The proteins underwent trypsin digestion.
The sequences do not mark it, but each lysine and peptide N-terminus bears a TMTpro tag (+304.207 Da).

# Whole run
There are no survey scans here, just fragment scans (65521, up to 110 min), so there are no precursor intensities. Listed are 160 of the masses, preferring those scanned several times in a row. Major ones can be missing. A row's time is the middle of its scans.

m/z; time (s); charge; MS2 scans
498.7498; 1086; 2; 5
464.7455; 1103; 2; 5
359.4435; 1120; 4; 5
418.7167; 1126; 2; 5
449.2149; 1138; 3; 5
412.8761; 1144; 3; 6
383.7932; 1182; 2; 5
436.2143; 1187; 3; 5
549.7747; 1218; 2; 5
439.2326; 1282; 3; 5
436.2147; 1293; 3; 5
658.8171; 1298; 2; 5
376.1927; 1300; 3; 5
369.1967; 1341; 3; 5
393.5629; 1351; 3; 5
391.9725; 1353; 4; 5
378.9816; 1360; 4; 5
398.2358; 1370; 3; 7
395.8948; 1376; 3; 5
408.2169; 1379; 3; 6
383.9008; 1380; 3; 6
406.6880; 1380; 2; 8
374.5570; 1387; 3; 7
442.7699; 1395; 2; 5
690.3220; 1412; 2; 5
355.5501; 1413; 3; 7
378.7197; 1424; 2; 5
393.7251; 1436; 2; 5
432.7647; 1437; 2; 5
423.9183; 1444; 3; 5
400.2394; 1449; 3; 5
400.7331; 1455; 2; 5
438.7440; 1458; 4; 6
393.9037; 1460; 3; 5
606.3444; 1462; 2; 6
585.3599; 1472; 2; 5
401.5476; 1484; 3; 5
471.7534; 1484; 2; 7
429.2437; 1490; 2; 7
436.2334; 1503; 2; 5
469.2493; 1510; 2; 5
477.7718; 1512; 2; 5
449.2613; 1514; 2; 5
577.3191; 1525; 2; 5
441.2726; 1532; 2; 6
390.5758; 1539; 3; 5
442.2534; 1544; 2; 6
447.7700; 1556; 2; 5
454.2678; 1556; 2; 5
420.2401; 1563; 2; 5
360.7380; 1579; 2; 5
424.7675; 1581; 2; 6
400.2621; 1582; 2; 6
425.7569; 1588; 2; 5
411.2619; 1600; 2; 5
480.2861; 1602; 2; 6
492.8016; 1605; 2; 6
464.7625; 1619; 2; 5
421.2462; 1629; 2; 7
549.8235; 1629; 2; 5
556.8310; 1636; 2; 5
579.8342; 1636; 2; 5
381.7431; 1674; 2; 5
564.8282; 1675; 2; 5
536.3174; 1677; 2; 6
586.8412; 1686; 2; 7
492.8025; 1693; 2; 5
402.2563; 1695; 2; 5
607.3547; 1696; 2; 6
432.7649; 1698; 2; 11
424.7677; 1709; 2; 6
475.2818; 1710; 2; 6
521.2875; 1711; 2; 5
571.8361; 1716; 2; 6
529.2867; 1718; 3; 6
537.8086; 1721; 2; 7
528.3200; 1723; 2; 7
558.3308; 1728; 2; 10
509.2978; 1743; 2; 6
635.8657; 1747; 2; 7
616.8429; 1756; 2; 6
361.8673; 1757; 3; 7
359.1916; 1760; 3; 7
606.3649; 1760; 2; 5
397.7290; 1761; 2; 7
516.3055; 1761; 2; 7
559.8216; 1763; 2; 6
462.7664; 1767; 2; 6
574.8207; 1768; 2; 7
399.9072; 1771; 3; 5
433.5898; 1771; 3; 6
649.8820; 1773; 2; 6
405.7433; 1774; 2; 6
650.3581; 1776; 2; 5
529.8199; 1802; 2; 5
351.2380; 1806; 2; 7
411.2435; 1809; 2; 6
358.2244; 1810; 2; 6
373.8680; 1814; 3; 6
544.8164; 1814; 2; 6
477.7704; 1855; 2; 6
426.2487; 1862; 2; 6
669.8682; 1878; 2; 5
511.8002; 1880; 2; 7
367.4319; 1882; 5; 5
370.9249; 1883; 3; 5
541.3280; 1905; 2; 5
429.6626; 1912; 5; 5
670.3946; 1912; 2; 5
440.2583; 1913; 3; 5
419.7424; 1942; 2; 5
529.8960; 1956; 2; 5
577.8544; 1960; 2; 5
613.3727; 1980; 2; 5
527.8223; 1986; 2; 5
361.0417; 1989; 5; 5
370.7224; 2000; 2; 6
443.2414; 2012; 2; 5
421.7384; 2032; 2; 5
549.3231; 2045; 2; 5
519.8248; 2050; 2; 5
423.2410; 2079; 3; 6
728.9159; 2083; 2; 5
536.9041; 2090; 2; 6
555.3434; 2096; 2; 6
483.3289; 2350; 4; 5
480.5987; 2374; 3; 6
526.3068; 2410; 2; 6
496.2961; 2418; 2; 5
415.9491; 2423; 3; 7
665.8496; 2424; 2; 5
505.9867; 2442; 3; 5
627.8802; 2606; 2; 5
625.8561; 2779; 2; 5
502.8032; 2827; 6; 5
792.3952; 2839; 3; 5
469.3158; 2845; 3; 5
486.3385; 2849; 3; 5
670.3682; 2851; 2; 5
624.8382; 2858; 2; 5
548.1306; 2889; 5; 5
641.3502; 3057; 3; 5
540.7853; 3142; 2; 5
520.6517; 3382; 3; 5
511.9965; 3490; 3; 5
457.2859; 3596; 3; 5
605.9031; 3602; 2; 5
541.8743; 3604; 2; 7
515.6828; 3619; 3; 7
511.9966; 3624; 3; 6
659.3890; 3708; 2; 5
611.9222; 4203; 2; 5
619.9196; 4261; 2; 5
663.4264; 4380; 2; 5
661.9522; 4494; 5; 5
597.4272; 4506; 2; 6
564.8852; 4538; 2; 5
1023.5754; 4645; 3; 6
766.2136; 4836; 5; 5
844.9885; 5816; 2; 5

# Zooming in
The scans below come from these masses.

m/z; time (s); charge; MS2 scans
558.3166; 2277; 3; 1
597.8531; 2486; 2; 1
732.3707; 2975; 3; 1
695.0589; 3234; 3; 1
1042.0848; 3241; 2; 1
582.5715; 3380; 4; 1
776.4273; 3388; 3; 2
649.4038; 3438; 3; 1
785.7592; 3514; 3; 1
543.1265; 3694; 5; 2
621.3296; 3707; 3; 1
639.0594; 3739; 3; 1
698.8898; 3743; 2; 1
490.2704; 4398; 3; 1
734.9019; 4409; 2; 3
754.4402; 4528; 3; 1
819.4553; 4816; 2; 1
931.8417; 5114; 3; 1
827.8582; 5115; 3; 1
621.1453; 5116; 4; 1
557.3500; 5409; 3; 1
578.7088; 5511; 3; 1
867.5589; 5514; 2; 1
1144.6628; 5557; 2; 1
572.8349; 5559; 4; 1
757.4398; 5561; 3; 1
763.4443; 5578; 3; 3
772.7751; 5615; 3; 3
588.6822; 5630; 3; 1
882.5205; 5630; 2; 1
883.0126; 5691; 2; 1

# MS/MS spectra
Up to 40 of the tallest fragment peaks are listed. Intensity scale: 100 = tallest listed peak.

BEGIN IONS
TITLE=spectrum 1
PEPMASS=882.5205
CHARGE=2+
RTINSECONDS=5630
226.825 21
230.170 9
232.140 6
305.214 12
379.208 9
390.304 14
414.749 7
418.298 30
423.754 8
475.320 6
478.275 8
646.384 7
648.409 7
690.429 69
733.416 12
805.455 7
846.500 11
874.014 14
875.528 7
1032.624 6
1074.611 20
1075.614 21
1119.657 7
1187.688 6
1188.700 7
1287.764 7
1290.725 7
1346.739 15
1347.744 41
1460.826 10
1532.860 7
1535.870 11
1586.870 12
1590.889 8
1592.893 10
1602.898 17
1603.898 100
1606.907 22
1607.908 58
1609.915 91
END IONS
Peptide matches:
  LGGNSLLDLVVFGR (near certain, 99%)
Assignments: 232.140 (y2); 305.214 (intact tag); 379.208 (y3); 390.304 (a1); 418.298 (b1); 475.320 (b2); 478.275 (y4); 646.384 (b4); 690.429 (y6); 733.416 (b5); 805.455 (y7); 846.500 (b6); 874.014 (precursor-NH3^2+); 1074.611 (b8); 1075.614 (b8 isotope); 1187.688 (b9); 1188.700 (b9 isotope); 1346.739 (y13)

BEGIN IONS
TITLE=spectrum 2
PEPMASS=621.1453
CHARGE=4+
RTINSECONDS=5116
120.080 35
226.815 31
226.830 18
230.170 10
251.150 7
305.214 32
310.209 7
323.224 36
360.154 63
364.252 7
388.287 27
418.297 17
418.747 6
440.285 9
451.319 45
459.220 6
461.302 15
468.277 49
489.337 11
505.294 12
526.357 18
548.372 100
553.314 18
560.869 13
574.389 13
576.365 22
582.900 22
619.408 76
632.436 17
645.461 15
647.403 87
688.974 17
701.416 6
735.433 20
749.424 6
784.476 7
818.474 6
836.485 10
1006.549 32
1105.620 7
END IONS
Peptide matches:
  IASAPFDVIVIKPAK (near certain, 99%)
Assignments: 120.080 (imm F); 305.214 (intact tag); 310.209 (y3^2+); 360.154 (int PFD); 418.297 (b1); 451.319 (y1); 459.220 (int PFDV); 489.337 (b2); 526.357 (y4^2+); 548.372 (a3); 574.389 (y5-NH3^2+); 576.365 (b3); 582.900 (y5^2+); 619.408 (y3); 632.436 (y6^2+); 645.461 (int VIK); 647.403 (b4); 688.974 (y7^2+); 1006.549 (b7); 1105.620 (b8)

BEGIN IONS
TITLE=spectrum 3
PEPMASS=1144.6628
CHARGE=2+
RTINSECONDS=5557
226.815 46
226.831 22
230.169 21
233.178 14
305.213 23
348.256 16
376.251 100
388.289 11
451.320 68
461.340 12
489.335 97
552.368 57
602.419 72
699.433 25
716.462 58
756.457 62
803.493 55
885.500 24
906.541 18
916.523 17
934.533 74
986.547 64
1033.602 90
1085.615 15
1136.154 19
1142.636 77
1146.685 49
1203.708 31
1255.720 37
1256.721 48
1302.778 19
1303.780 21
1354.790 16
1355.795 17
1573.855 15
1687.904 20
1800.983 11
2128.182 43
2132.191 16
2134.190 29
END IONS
Peptide matches:
  ALLNSMVIGVTEGFTK (near certain, 99%)
Assignments: 305.213 (intact tag); 348.256 (a1); 376.251 (b1); 451.320 (y1); 461.340 (a2); 489.335 (b2); 552.368 (y2); 602.419 (b3); 699.433 (y3); 716.462 (b4); 756.457 (y4); 803.493 (b5); 885.500 (y5); 906.541 (a6); 916.523 (b6-H2O); 934.533 (b6); 986.547 (y6); 1033.602 (b7); 1085.615 (y7); 1136.154 (precursor-NH3^2+); 1142.636 (y8); 1146.685 (b8); 1203.708 (b9); 1255.720 (y9); 1256.721 (y9 isotope); 1302.778 (b10); 1303.780 (b10 isotope); 1354.790 (y10); 1355.795 (y10 isotope)

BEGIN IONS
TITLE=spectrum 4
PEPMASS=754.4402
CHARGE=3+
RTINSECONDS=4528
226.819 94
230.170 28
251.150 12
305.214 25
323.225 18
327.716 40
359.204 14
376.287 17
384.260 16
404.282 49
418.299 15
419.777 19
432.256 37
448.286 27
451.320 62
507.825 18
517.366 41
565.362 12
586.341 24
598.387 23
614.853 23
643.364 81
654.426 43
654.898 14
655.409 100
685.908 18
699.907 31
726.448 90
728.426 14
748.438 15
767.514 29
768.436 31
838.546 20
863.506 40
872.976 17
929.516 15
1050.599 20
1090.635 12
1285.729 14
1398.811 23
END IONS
Peptide matches:
  VIHLAGFEGGLHAGFK (near certain, 99%)
Assignments: 251.150 (int IH); 305.214 (intact tag); 327.716 (b3^2+); 376.287 (a1); 384.260 (b4^2+); 404.282 (b1); 419.777 (b5^2+); 432.256 (y5^2+); 448.286 (b6^2+); 451.320 (y1); 517.366 (b2); 586.341 (b8^2+); 598.387 (y2); 614.853 (b9^2+); 643.364 (b10^2+); 654.426 (b3); 655.409 (y3); 699.907 (b11^2+); 726.448 (y4); 748.438 (precursor-H2O^3+); 767.514 (b4); 768.436 (b12^2+); 838.546 (b5); 863.506 (y5); 872.976 (y14^2+); 929.516 (y15^2+); 1090.635 (y8); 1285.729 (b10); 1398.811 (b11)

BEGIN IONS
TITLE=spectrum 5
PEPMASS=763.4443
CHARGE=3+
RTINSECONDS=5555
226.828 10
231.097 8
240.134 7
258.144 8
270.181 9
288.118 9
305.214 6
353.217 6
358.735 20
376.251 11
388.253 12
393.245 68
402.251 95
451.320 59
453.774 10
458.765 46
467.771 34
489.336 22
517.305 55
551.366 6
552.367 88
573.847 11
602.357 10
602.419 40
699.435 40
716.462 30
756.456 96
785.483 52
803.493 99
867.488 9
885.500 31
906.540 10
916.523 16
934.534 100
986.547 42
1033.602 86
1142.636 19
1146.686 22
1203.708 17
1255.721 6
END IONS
The same neutral mass as scan 3, at another charge and at about the same time. Shared peaks include scan 3's y1, y2, y3, y4, y5, y6, y8 and y9.
Peptide matches:
  ALLNSMVIGVTEGFTK (near certain, 99%)
Assignments: 231.097 (int TE); 240.134 (int GVT-H2O); 258.144 (int GVT); 270.181 (int VIG); 288.118 (int TEG); 305.214 (intact tag); 376.251 (b1); 451.320 (y1); 489.336 (b2); 552.367 (y2); 602.419 (b3); 699.435 (y3); 716.462 (b4); 756.456 (y4); 785.483 (b5-H2O); 803.493 (b5); 867.488 (y5-H2O); 885.500 (y5); 906.540 (a6); 916.523 (b6-H2O); 934.534 (b6); 986.547 (y6); 1033.602 (b7); 1142.636 (y8); 1146.686 (b8); 1203.708 (b9); 1255.721 (y9)

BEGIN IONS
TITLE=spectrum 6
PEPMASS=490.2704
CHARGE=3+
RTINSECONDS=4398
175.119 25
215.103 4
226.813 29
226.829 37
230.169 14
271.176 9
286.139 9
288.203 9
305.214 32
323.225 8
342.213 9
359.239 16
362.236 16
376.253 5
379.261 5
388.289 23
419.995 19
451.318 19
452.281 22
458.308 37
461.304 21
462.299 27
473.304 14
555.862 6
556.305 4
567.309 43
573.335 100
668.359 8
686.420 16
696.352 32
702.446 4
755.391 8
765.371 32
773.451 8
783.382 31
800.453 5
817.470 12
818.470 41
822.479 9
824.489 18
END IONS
Peptide matches:
  FDESIDVALR (near certain, 99%)
Assignments: 175.119 (y1); 215.103 (int DV); 271.176 (y2-NH3); 286.139 (int DVA); 288.203 (y2); 305.214 (intact tag); 342.213 (y3-NH3); 359.239 (y3); 452.281 (b1); 458.308 (y4); 556.305 (y5-NH3); 567.309 (b2); 573.335 (y5); 668.359 (a3); 686.420 (y6); 696.352 (b3); 755.391 (a4); 765.371 (b4-H2O); 773.451 (y7); 783.382 (b4)

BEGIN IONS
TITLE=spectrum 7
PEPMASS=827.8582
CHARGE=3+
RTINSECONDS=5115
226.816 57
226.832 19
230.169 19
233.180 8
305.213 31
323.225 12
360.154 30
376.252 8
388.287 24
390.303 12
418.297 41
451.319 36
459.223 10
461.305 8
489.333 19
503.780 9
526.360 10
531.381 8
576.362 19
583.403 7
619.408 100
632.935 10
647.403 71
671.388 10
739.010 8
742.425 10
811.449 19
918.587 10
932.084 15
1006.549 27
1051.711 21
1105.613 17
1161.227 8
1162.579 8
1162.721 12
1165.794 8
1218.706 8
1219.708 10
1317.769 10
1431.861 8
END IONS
The same neutral mass as scan 2, at another charge and at about the same time. Recurring here: that scan's b2, b3, b4, b7, b8, y1, y3 and y4^2+.
Peptide matches:
  IASAPFDVIVIKPAK (near certain, 99%)
Assignments: 305.213 (intact tag); 360.154 (int PFD); 390.303 (a1); 418.297 (b1); 451.319 (y1); 459.223 (int PFDV); 489.333 (b2); 526.360 (y4^2+); 576.362 (b3); 619.408 (y3); 647.403 (b4); 932.084 (b12^2+); 1006.549 (b7); 1051.711 (y4); 1105.613 (b8); 1218.706 (b9); 1219.708 (b9 isotope); 1317.769 (b10)

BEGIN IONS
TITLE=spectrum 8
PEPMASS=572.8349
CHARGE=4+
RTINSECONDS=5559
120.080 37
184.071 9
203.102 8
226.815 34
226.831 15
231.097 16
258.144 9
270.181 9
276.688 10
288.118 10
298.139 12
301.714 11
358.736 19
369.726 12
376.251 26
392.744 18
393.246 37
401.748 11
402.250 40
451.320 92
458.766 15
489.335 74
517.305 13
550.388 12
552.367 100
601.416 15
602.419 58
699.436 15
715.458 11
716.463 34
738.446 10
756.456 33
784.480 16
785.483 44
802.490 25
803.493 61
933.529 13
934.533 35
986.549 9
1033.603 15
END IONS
The same neutral mass as scan 3, in a different charge state and at about the same time. Recurring here: scan 3's b5, b6, b7, y1, y2, y3, y4 and y6.
Peptide matches:
  ALLNSMVIGVTEGFTK (near certain, 99%)
Assignments: 120.080 (imm F); 203.102 (int TE-CO); 231.097 (int TE); 258.144 (int GVT); 270.181 (int VIG); 276.688 (y2^2+); 288.118 (int TEG); 369.726 (y4-H2O^2+); 376.251 (b1); 451.320 (y1); 489.335 (b2); 552.367 (y2); 602.419 (b3); 699.436 (y3); 716.463 (b4); 738.446 (y4-H2O); 756.456 (y4); 785.483 (b5-H2O); 803.493 (b5); 934.533 (b6); 986.549 (y6); 1033.603 (b7)

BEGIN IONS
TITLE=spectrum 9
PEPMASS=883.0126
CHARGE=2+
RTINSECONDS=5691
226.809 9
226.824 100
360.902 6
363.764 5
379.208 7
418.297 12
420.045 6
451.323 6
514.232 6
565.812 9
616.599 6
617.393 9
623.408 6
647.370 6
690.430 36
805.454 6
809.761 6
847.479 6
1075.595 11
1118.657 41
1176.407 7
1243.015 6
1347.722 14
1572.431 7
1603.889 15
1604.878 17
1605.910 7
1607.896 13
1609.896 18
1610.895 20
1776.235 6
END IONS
Against scan 1, this peptide measures about 0.98 Da heavier. The peaks in common include scan 1's b1, y3, y6 and y7. Moved by the same mass: that scan's b4 to 647.370, b6 to 847.479, b8 to 1075.595, y13 to 1347.722.
Peptide matches:
  LGGN[+0.9840]SLLDLVVFGR (very likely, 90%)
Assignments: 379.208 (y3); 418.297 (b1); 647.370 (b4); 690.430 (y6); 805.454 (y7); 847.479 (b6); 1075.595 (b8); 1118.657 (y10); 1347.722 (y13)

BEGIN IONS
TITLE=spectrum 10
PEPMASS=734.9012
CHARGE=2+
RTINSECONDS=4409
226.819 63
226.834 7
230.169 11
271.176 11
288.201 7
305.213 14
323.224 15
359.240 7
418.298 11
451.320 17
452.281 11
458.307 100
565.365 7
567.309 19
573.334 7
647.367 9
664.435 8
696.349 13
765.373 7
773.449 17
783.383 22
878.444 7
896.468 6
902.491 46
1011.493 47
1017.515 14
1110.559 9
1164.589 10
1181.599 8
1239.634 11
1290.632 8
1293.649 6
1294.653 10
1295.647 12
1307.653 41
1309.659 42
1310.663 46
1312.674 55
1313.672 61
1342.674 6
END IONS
The same neutral mass as scan 6, at another charge and at about the same time. Shared peaks include that scan's b2, b3, b4, y2, y3, y4, y5 and y7.
Peptide matches:
  FDESIDVALR (near certain, 99%)
Assignments: 271.176 (y2-NH3); 288.201 (y2); 305.213 (intact tag); 359.240 (y3); 452.281 (b1); 458.307 (y4); 567.309 (b2); 573.334 (y5); 696.349 (b3); 765.373 (b4-H2O); 773.449 (y7); 783.383 (b4); 896.468 (b5); 902.491 (y8); 1011.493 (b6); 1017.515 (y9); 1110.559 (b7); 1181.599 (b8)

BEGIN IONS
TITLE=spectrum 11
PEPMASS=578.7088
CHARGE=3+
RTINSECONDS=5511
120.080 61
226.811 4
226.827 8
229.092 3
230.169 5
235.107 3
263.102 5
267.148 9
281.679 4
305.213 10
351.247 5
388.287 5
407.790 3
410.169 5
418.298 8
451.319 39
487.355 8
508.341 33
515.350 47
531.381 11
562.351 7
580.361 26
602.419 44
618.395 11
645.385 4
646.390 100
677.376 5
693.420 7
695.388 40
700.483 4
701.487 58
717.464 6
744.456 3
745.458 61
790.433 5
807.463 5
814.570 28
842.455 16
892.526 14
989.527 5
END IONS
Peptide matches:
  LLAVLLNNAGK (near certain, 99%)
Assignments: 281.679 (y3-NH3^2+); 305.213 (intact tag); 418.298 (b1); 451.319 (y1); 508.341 (y2); 531.381 (b2); 562.351 (y3-NH3); 602.419 (b3); 693.420 (y4); 701.487 (b4); 790.433 (y5-NH3); 807.463 (y5); 814.570 (b5)

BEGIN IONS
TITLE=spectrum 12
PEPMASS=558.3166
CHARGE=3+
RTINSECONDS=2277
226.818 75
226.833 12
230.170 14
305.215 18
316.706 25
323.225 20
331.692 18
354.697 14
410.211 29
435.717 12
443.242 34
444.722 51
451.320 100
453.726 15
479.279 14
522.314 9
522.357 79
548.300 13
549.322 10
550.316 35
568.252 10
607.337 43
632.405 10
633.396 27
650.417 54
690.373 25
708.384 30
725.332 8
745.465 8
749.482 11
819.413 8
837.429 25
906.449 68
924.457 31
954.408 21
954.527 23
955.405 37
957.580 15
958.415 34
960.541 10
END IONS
Peptide matches:
  SSAGTESVQAK (near certain, 99%)
Assignments: 305.215 (intact tag); 451.320 (y1); 479.279 (b2); 522.357 (y2); 550.316 (b3); 607.337 (b4); 632.405 (y3-H2O); 650.417 (y3); 690.373 (b5-H2O); 708.384 (b5); 749.482 (y4); 819.413 (b6-H2O); 837.429 (b6); 906.449 (b7-H2O); 924.457 (b7)

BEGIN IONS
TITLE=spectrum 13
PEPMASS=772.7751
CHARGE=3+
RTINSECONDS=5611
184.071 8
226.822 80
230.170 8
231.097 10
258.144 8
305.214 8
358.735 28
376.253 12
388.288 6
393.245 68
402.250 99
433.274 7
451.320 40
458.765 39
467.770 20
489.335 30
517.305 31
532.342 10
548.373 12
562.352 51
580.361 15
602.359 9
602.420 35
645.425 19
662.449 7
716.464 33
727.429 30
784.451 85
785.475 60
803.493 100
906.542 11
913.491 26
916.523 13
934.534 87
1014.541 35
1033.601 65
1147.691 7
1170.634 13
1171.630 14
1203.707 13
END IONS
Relative to scan 5, the neutral mass is about 27.99 Da heavier. Recurring here: scan 5's b2, b3, b4, b5, b6, b7, b9 and y1. Shifted by that mass: scan 5's y2 to 580.361, y3 to 727.429, y4 to 784.451, y5 to 913.491, y6 to 1014.541.
Peptide matches:
  ALLNSMVIGVTEGFT[+27.9949]K (very likely, 90%)
Assignments: 231.097 (int TE); 258.144 (int GVT); 305.214 (intact tag); 376.253 (b1); 451.320 (y1); 489.335 (b2); 562.352 (y2-H2O); 580.361 (y2); 602.420 (b3); 716.464 (b4); 727.429 (y3); 784.451 (y4); 785.475 (b5-H2O); 803.493 (b5); 906.542 (a6); 913.491 (y5); 916.523 (b6-H2O); 934.534 (b6); 1014.541 (y6); 1033.601 (b7); 1170.634 (y8); 1171.630 (y8 isotope); 1203.707 (b9)

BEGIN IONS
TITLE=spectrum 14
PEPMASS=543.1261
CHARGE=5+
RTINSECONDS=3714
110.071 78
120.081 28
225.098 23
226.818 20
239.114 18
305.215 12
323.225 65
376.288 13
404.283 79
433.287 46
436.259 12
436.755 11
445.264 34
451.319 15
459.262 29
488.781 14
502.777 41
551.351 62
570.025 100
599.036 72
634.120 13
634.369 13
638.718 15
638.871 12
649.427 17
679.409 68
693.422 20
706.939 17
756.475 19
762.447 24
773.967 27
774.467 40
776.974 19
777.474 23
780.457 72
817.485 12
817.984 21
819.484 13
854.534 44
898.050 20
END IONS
Peptide matches: none found

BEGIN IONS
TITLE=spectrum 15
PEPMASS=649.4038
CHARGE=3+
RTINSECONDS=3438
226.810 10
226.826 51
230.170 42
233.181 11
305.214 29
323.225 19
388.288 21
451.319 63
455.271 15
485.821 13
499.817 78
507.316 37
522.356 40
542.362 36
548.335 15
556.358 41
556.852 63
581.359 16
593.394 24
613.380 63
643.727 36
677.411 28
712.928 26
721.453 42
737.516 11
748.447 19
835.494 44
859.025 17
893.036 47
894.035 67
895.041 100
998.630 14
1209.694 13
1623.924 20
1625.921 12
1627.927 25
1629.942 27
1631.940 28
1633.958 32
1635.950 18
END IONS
Peptide matches:
  KFNINAGAAK (near certain, 99%)
Assignments: 305.214 (intact tag); 451.319 (y1); 499.817 (b3^2+); 522.356 (y2); 556.358 (b4^2+); 593.394 (y3); 613.380 (b5^2+); 643.727 (precursor-NH3^3+); 677.411 (b7^2+); 712.928 (b8^2+); 721.453 (y5); 737.516 (b1); 748.447 (b9^2+); 835.494 (y6); 998.630 (b3); 1209.694 (y9)

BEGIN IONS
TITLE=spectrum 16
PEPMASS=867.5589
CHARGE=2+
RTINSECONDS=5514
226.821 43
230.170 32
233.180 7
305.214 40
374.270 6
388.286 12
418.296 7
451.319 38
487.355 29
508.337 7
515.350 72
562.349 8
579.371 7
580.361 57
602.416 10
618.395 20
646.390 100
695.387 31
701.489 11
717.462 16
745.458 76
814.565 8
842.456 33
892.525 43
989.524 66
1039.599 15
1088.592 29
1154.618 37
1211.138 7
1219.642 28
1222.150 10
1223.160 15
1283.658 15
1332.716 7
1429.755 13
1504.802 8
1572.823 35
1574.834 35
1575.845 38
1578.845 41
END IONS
Same neutral mass as scan 11, at another charge and at about the same time. Shared peaks include scan 11's b1, b3, b4, b5, y1 and y2.
Peptide matches:
  LLAVLLNNAGK (very likely, 90%)
Assignments: 305.214 (intact tag); 418.296 (b1); 451.319 (y1); 508.337 (y2); 562.349 (y3-NH3); 579.371 (y3); 602.416 (b3); 701.489 (b4); 814.565 (b5)

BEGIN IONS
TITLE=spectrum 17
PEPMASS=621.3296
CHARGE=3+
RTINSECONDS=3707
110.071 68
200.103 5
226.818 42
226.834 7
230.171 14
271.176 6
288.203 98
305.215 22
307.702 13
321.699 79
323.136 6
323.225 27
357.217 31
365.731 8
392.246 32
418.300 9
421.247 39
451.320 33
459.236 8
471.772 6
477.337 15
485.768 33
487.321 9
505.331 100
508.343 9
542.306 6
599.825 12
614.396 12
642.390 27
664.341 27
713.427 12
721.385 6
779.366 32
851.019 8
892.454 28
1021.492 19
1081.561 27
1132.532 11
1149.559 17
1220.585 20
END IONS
Peptide matches:
  SLHAQEIDFNDIR (near certain, 99%)
Assignments: 110.071 (imm H); 200.103 (int AQ); 271.176 (y2-NH3); 288.203 (y2); 305.215 (intact tag); 321.699 (b3^2+); 357.217 (b4^2+); 392.246 (b1); 421.247 (b5^2+); 477.337 (a2); 485.768 (b6^2+); 487.321 (b2-H2O); 505.331 (b2); 542.306 (b7^2+); 599.825 (b8^2+); 614.396 (a3); 642.390 (b3); 664.341 (y5); 713.427 (b4); 779.366 (y6); 892.454 (y7); 1021.492 (y8); 1132.532 (y9-NH3); 1149.559 (y9); 1220.585 (y10)

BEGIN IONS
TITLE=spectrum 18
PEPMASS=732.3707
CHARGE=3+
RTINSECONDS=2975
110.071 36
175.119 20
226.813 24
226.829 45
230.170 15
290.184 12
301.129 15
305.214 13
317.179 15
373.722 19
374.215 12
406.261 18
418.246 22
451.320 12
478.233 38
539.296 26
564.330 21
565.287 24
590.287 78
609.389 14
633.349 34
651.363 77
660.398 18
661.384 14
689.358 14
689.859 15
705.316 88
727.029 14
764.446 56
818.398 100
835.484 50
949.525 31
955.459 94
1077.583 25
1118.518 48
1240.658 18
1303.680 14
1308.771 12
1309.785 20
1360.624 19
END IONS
Peptide matches:
  TASSLANQYHIDSEQAR (near certain, 99%)
Assignments: 110.071 (imm H); 175.119 (y1); 301.129 (int YH); 305.214 (intact tag); 374.215 (y3); 406.261 (b1); 478.233 (y8^2+); 564.330 (b3); 590.287 (y5); 633.349 (b4-H2O); 651.363 (b4); 689.358 (b10^2+); 689.859 (b10^2+ isotope); 705.316 (y6); 764.446 (b5); 818.398 (y7); 835.484 (b6); 949.525 (b7); 955.459 (y8); 1077.583 (b8); 1118.518 (y9); 1240.658 (b9); 1360.624 (y11)

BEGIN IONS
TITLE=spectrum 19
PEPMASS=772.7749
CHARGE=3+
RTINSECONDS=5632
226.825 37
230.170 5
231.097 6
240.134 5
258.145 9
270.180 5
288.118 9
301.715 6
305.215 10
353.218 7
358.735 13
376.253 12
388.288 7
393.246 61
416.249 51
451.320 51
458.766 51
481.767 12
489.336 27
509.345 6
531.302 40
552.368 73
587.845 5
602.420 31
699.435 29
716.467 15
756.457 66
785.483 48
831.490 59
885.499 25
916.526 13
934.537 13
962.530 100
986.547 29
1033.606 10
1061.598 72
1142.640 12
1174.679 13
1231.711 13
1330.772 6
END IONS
Same precursor as scan 13 and at about the same time. A modification may sit on another residue here, which would move the fragments between the two sites. Recurring here: scan 13's b1, b2, b3, b4 and y1.
Peptide matches:
  ALLNS[+27.9949]MVIGVTEGFTK (very likely, 90%)
Assignments: 231.097 (int TE); 240.134 (int GVT-H2O); 258.145 (int GVT); 270.180 (int VIG); 288.118 (int TEG); 305.215 (intact tag); 376.253 (b1); 451.320 (y1); 489.336 (b2); 552.368 (y2); 602.420 (b3); 699.435 (y3); 716.467 (b4); 756.457 (y4); 831.490 (b5); 885.499 (y5); 934.537 (a6); 962.530 (b6); 986.547 (y6); 1033.606 (a7); 1061.598 (b7); 1142.640 (y8); 1174.679 (b8); 1231.711 (b9); 1330.772 (b10)

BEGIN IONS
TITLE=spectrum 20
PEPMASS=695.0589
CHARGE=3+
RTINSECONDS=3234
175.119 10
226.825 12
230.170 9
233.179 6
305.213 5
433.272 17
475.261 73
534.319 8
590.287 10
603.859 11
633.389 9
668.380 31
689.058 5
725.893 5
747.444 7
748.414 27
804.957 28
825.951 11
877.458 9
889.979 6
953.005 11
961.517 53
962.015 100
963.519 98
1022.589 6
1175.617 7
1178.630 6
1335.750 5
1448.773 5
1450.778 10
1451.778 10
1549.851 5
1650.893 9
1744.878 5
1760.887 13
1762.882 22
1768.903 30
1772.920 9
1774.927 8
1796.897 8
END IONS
Peptide matches:
  QTVDEALKDAQTR (near certain, 99%)
Assignments: 175.119 (y1); 305.213 (intact tag); 433.272 (b1); 475.261 (y4); 534.319 (b2); 590.287 (y5); 603.859 (y8^2+); 633.389 (b3); 668.380 (y9^2+); 689.058 (precursor-H2O^3+); 725.893 (y10^2+); 747.444 (b8^2+); 748.414 (b4); 804.957 (b9^2+); 825.951 (y12^2+); 877.458 (b5); 1022.589 (y6); 1335.750 (y9); 1450.778 (y10); 1451.778 (y10 isotope); 1549.851 (y11); 1650.893 (y12)

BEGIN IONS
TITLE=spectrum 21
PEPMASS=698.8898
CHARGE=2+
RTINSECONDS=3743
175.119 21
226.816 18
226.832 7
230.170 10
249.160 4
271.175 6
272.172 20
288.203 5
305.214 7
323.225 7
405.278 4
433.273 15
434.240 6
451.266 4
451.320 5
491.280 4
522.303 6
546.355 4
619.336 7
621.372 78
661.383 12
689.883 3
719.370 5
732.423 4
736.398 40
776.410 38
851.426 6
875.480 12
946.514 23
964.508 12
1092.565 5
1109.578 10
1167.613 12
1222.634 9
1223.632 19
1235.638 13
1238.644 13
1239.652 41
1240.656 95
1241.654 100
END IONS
Peptide matches:
  QLDDVAYIR (near certain, 99%)
Assignments: 175.119 (y1); 271.175 (y2-NH3); 288.203 (y2); 305.214 (intact tag); 405.278 (a1); 433.273 (b1); 434.240 (y3-NH3); 451.266 (y3); 522.303 (y4); 546.355 (b2); 621.372 (y5); 661.383 (b3); 689.883 (precursor-H2O^2+); 719.370 (y6-NH3); 736.398 (y6); 776.410 (b4); 851.426 (y7); 875.480 (b5); 946.514 (b6); 964.508 (y8); 1109.578 (b7)

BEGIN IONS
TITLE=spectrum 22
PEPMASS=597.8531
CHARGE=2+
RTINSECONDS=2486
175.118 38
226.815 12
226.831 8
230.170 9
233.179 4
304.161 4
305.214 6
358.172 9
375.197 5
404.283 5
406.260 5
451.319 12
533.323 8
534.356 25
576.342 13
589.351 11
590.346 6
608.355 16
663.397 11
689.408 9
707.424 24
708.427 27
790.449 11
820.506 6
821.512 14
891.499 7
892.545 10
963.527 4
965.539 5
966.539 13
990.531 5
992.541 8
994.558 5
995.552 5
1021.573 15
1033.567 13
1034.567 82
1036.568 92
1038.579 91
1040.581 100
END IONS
Peptide matches:
  TTTVIAER (near certain, 99%)
Assignments: 175.118 (y1); 304.161 (y2); 305.214 (intact tag); 358.172 (y3-NH3); 375.197 (y3); 406.260 (b1); 590.346 (b3-H2O); 608.355 (b3); 689.408 (b4-H2O); 707.424 (b4); 820.506 (b5)

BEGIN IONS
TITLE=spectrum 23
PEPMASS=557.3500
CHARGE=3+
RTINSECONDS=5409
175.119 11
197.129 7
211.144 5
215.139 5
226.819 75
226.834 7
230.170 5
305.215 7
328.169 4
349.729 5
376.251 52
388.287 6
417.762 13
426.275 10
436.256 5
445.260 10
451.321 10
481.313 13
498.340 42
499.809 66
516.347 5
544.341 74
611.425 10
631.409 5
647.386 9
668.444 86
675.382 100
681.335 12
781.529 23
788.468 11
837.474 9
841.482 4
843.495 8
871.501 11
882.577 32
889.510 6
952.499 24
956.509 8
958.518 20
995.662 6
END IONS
Peptide matches:
  APAMITIGIPLIR (near certain, 99%)
Assignments: 175.119 (y1); 197.129 (int IT-H2O); 211.144 (int IP); 215.139 (int IT); 305.215 (intact tag); 376.251 (b1); 481.313 (y4-NH3); 498.340 (y4); 516.347 (a3); 544.341 (b3); 611.425 (y5); 647.386 (a4); 668.444 (y6); 675.382 (b4); 781.529 (y7); 788.468 (b5); 871.501 (b6-H2O); 882.577 (y8); 889.510 (b6); 995.662 (y9)

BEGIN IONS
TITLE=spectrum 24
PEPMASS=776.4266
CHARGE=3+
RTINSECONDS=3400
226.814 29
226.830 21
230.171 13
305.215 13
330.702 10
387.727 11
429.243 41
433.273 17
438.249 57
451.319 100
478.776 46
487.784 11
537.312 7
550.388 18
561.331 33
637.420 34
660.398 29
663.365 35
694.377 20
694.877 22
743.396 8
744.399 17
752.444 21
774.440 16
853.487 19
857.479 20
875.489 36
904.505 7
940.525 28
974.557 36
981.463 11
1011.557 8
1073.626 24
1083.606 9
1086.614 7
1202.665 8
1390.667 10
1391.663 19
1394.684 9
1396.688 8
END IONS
Peptide matches:
  QQVNTVVENASTDSVK (near certain, 99%)
Assignments: 305.215 (intact tag); 433.273 (b1); 451.319 (y1); 550.388 (y2); 561.331 (b2); 637.420 (y3); 660.398 (b3); 752.444 (y4); 774.440 (b4); 853.487 (y5); 857.479 (b5-H2O); 875.489 (b5); 940.525 (y6); 974.557 (b6); 1011.557 (y7); 1073.626 (b7); 1202.665 (b8)

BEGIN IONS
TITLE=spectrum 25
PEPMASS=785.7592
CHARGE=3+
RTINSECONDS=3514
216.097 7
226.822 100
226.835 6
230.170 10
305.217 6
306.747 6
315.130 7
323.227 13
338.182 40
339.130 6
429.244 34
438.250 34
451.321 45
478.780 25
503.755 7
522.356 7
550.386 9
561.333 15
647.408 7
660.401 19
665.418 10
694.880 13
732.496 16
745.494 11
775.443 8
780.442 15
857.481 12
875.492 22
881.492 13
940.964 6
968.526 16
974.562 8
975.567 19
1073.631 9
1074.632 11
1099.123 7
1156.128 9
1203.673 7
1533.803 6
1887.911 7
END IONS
Compared with scan 24, this peptide measures about 28.00 Da heavier. The peaks in common include that scan's b2, b3, b5, b6, b7, y1 and y2. Moved by the same mass: that scan's y3 to 665.418, y4 to 780.442, y5 to 881.492, y6 to 968.526.
Peptide matches:
  QQVNTVVENASTDS[+27.9949]VK (very likely, 90%)
Assignments: 305.217 (intact tag); 315.130 (int ENA); 451.321 (y1); 550.386 (y2); 561.333 (b2); 647.408 (y3-H2O); 660.401 (b3); 665.418 (y3); 780.442 (y4); 857.481 (b5-H2O); 875.492 (b5); 881.492 (y5); 968.526 (y6); 974.562 (b6); 1073.631 (b7); 1074.632 (b7 isotope)

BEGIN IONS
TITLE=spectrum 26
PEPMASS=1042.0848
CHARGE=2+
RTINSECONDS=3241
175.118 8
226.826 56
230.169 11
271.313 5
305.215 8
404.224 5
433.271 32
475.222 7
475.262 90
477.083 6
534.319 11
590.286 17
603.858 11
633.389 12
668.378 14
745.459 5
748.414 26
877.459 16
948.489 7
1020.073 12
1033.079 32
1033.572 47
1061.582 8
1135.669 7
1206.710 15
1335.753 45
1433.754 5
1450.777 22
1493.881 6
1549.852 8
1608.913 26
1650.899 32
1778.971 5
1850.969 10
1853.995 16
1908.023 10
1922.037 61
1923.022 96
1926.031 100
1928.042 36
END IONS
Same neutral mass as scan 20, at another charge and at about the same time. Shared peaks include scan 20's y4, y5, y8^2+, y9, y9^2+, y10, y11 and y12.
Peptide matches:
  QTVDEALKDAQTR (near certain, 99%)
Assignments: 175.118 (y1); 305.215 (intact tag); 404.224 (y3); 433.271 (b1); 475.262 (y4); 534.319 (b2); 590.286 (y5); 603.858 (y8^2+); 633.389 (b3); 668.378 (y9^2+); 748.414 (b4); 877.459 (b5); 948.489 (b6); 1033.079 (precursor-H2O^2+); 1033.572 (precursor-NH3^2+); 1061.582 (b7); 1135.669 (y7); 1206.710 (y8); 1335.753 (y9); 1433.754 (y10-NH3); 1450.777 (y10); 1493.881 (b8); 1549.852 (y11); 1608.913 (b9); 1650.899 (y12)

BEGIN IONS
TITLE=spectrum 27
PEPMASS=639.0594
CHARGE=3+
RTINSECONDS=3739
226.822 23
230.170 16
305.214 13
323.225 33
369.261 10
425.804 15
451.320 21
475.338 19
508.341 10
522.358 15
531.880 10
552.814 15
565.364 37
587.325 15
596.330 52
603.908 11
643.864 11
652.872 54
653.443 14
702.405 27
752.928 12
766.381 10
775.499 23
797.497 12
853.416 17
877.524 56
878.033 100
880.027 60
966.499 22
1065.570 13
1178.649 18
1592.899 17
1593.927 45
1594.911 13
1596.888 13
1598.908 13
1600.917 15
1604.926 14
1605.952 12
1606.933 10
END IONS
Peptide matches:
  KLVISGVYSNAR (near certain, 98%)
Assignments: 305.214 (intact tag); 369.261 (b1^2+); 425.804 (b2^2+); 475.338 (b3^2+); 531.880 (b4^2+); 603.908 (b6^2+); 653.443 (b7^2+); 766.381 (y7); 853.416 (y8); 966.499 (y9); 1065.570 (y10); 1178.649 (y11)

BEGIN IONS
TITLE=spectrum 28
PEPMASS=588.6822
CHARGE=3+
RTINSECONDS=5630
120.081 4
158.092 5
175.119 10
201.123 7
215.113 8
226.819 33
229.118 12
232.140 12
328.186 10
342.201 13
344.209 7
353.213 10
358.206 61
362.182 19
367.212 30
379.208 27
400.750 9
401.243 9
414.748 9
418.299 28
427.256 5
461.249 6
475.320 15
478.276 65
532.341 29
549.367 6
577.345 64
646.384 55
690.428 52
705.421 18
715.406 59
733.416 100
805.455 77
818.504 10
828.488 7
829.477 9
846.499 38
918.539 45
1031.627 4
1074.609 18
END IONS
Same neutral mass as scan 1, at another charge and at about the same time. Recurring here: that scan's b5, b6, b8, y2, y3, y4, y6 and y7.
Peptide matches:
  LGGNSLLDLVVFGR (near certain, 99%)
Assignments: 120.081 (imm F); 158.092 (y1-NH3); 175.119 (y1); 201.123 (int SL); 215.113 (y2-NH3); 229.118 (int LD); 232.140 (y2); 328.186 (int DLV); 342.201 (int LLD); 362.182 (y3-NH3); 379.208 (y3); 418.299 (b1); 427.256 (int DLVV); 461.249 (y4-NH3); 475.320 (b2); 478.276 (y4); 532.341 (b3); 577.345 (y5); 646.384 (b4); 690.428 (y6); 705.421 (a5); 715.406 (b5-H2O); 733.416 (b5); 805.455 (y7); 818.504 (a6); 828.488 (b6-H2O); 829.477 (b6-NH3); 846.499 (b6); 918.539 (y8); 1031.627 (y9); 1074.609 (b8)

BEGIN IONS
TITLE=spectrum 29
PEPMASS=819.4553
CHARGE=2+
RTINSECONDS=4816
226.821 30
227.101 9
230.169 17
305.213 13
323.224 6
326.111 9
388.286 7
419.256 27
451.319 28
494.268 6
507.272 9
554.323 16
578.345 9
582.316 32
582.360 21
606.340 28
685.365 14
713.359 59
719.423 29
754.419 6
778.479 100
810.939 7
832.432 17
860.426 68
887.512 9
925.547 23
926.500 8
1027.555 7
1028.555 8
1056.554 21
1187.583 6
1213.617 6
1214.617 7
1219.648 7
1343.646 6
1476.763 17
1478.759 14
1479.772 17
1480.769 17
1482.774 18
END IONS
Peptide matches:
  NYMFPVMK (near certain, 99%)
Assignments: 305.213 (intact tag); 419.256 (b1); 451.319 (y1); 554.323 (a2); 582.316 (b2); 582.360 (y2); 685.365 (a3); 713.359 (b3); 778.479 (y4); 810.939 (precursor-NH3^2+); 832.432 (a4); 860.426 (b4); 925.547 (y5); 1028.555 (a6); 1056.554 (b6); 1187.583 (b7); 1219.648 (y7)
Probable second peptide in the scan: DSVIPAPEEGETATFIYVGR (3+, m/z 819.09): 494.268 (y4); 507.272 (b2); 606.340 (b3); 719.423 (b4); 754.419 (y6); 887.512 (b6); 1027.555 (y9); 1213.617 (y11)

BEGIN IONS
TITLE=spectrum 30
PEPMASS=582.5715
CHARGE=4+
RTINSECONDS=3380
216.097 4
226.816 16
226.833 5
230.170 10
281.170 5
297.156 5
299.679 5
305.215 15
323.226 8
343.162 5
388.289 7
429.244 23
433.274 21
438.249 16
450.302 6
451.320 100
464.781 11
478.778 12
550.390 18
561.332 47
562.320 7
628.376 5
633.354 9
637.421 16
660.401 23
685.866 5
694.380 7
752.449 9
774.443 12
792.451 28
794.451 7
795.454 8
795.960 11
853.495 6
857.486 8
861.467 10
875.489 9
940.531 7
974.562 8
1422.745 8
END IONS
Same neutral mass as scan 24, at another charge and at about the same time. Recurring here: scan 24's b5, b6, y1, y2, y3, y4, y5 and y6.
Peptide matches:
  QQVNTVVENASTDSVK (near certain, 99%)
Assignments: 216.097 (int NT); 305.215 (intact tag); 343.162 (int VEN); 433.274 (b1); 451.320 (y1); 550.390 (y2); 561.332 (b2); 637.421 (y3); 660.401 (b3); 752.449 (y4); 774.443 (b4); 853.495 (y5); 857.486 (b5-H2O); 875.489 (b5); 940.531 (y6); 974.562 (b6)

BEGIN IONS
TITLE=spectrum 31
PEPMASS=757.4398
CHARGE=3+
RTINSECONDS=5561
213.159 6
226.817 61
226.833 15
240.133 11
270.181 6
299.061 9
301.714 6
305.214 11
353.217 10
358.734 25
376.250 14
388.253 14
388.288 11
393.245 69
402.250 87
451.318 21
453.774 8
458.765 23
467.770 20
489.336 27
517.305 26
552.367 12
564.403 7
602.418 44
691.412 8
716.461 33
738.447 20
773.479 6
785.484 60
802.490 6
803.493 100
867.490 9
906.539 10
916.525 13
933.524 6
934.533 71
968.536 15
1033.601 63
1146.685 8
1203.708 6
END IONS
Peptide matches:
  ALLNSMVIGVTEGFT[-18.0106]K (long shot, 35%)
  ALLNSMVIGVTE[-18.0106]GFTK (long shot, 10%)
  ALLNSMVIGVT[-18.0106]EGFTK (long shot, 10%)
Same sequence; the site is what is uncertain.
Assignments for the first candidate: 213.159 (int VI); 270.181 (int VIG); 305.214 (intact tag); 376.250 (b1); 451.318 (y1); 489.336 (b2); 602.418 (b3); 716.461 (b4); 738.447 (y4); 785.484 (b5-H2O); 803.493 (b5); 867.490 (y5); 906.539 (a6); 916.525 (b6-H2O); 934.533 (b6); 968.536 (y6); 1033.601 (b7); 1146.685 (b8); 1203.708 (b9)

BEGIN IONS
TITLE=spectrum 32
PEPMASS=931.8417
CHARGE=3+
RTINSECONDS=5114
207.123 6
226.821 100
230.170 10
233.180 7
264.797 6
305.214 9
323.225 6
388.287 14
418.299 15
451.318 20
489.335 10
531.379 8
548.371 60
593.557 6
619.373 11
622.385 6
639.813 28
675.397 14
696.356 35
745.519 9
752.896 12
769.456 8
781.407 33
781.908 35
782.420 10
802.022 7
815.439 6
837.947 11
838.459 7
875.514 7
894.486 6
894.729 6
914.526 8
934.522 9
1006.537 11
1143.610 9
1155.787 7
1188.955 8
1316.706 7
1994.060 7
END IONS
Peptide matches:
  RSEESNGVDLLGIIDEDVPK (very likely, 90%)
Assignments: 305.214 (intact tag); 451.318 (y1); 548.371 (y2); 639.813 (b9^2+); 696.356 (b10^2+); 752.896 (b11^2+); 781.407 (b12^2+); 781.908 (b12^2+ isotope); 837.947 (b13^2+); 894.486 (b14^2+); 1006.537 (y6)

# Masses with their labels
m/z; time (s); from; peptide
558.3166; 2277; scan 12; SSAGTESVQAK
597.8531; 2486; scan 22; TTTVIAER
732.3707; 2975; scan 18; TASSLANQYHIDSEQAR
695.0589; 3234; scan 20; QTVDEALKDAQTR
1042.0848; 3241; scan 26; QTVDEALKDAQTR
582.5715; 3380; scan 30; QQVNTVVENASTDSVK
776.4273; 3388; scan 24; QQVNTVVENASTDSVK
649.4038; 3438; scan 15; KFNINAGAAK
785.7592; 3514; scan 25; QQVNTVVENASTDS[+27.9949]VK
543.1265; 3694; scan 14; not assigned
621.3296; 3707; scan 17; SLHAQEIDFNDIR
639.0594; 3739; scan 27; KLVISGVYSNAR
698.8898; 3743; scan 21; QLDDVAYIR
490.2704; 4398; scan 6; FDESIDVALR
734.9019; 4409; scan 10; FDESIDVALR
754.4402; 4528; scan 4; VIHLAGFEGGLHAGFK
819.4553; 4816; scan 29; NYMFPVMK
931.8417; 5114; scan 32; RSEESNGVDLLGIIDEDVPK
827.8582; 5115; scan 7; IASAPFDVIVIKPAK
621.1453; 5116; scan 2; IASAPFDVIVIKPAK
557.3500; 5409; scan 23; APAMITIGIPLIR
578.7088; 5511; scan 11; LLAVLLNNAGK
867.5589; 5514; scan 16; LLAVLLNNAGK
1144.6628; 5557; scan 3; ALLNSMVIGVTEGFTK
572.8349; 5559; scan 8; ALLNSMVIGVTEGFTK
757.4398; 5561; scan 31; ALLNSMVIGVTEGFT[-18.0106]K (only a guess)
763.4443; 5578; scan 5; ALLNSMVIGVTEGFTK
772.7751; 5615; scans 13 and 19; ALLNSMVIGVTEGFT[+27.9949]K
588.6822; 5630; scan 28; LGGNSLLDLVVFGR
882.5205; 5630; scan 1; LGGNSLLDLVVFGR
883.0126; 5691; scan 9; LGGN[+0.9840]SLLDLVVFGR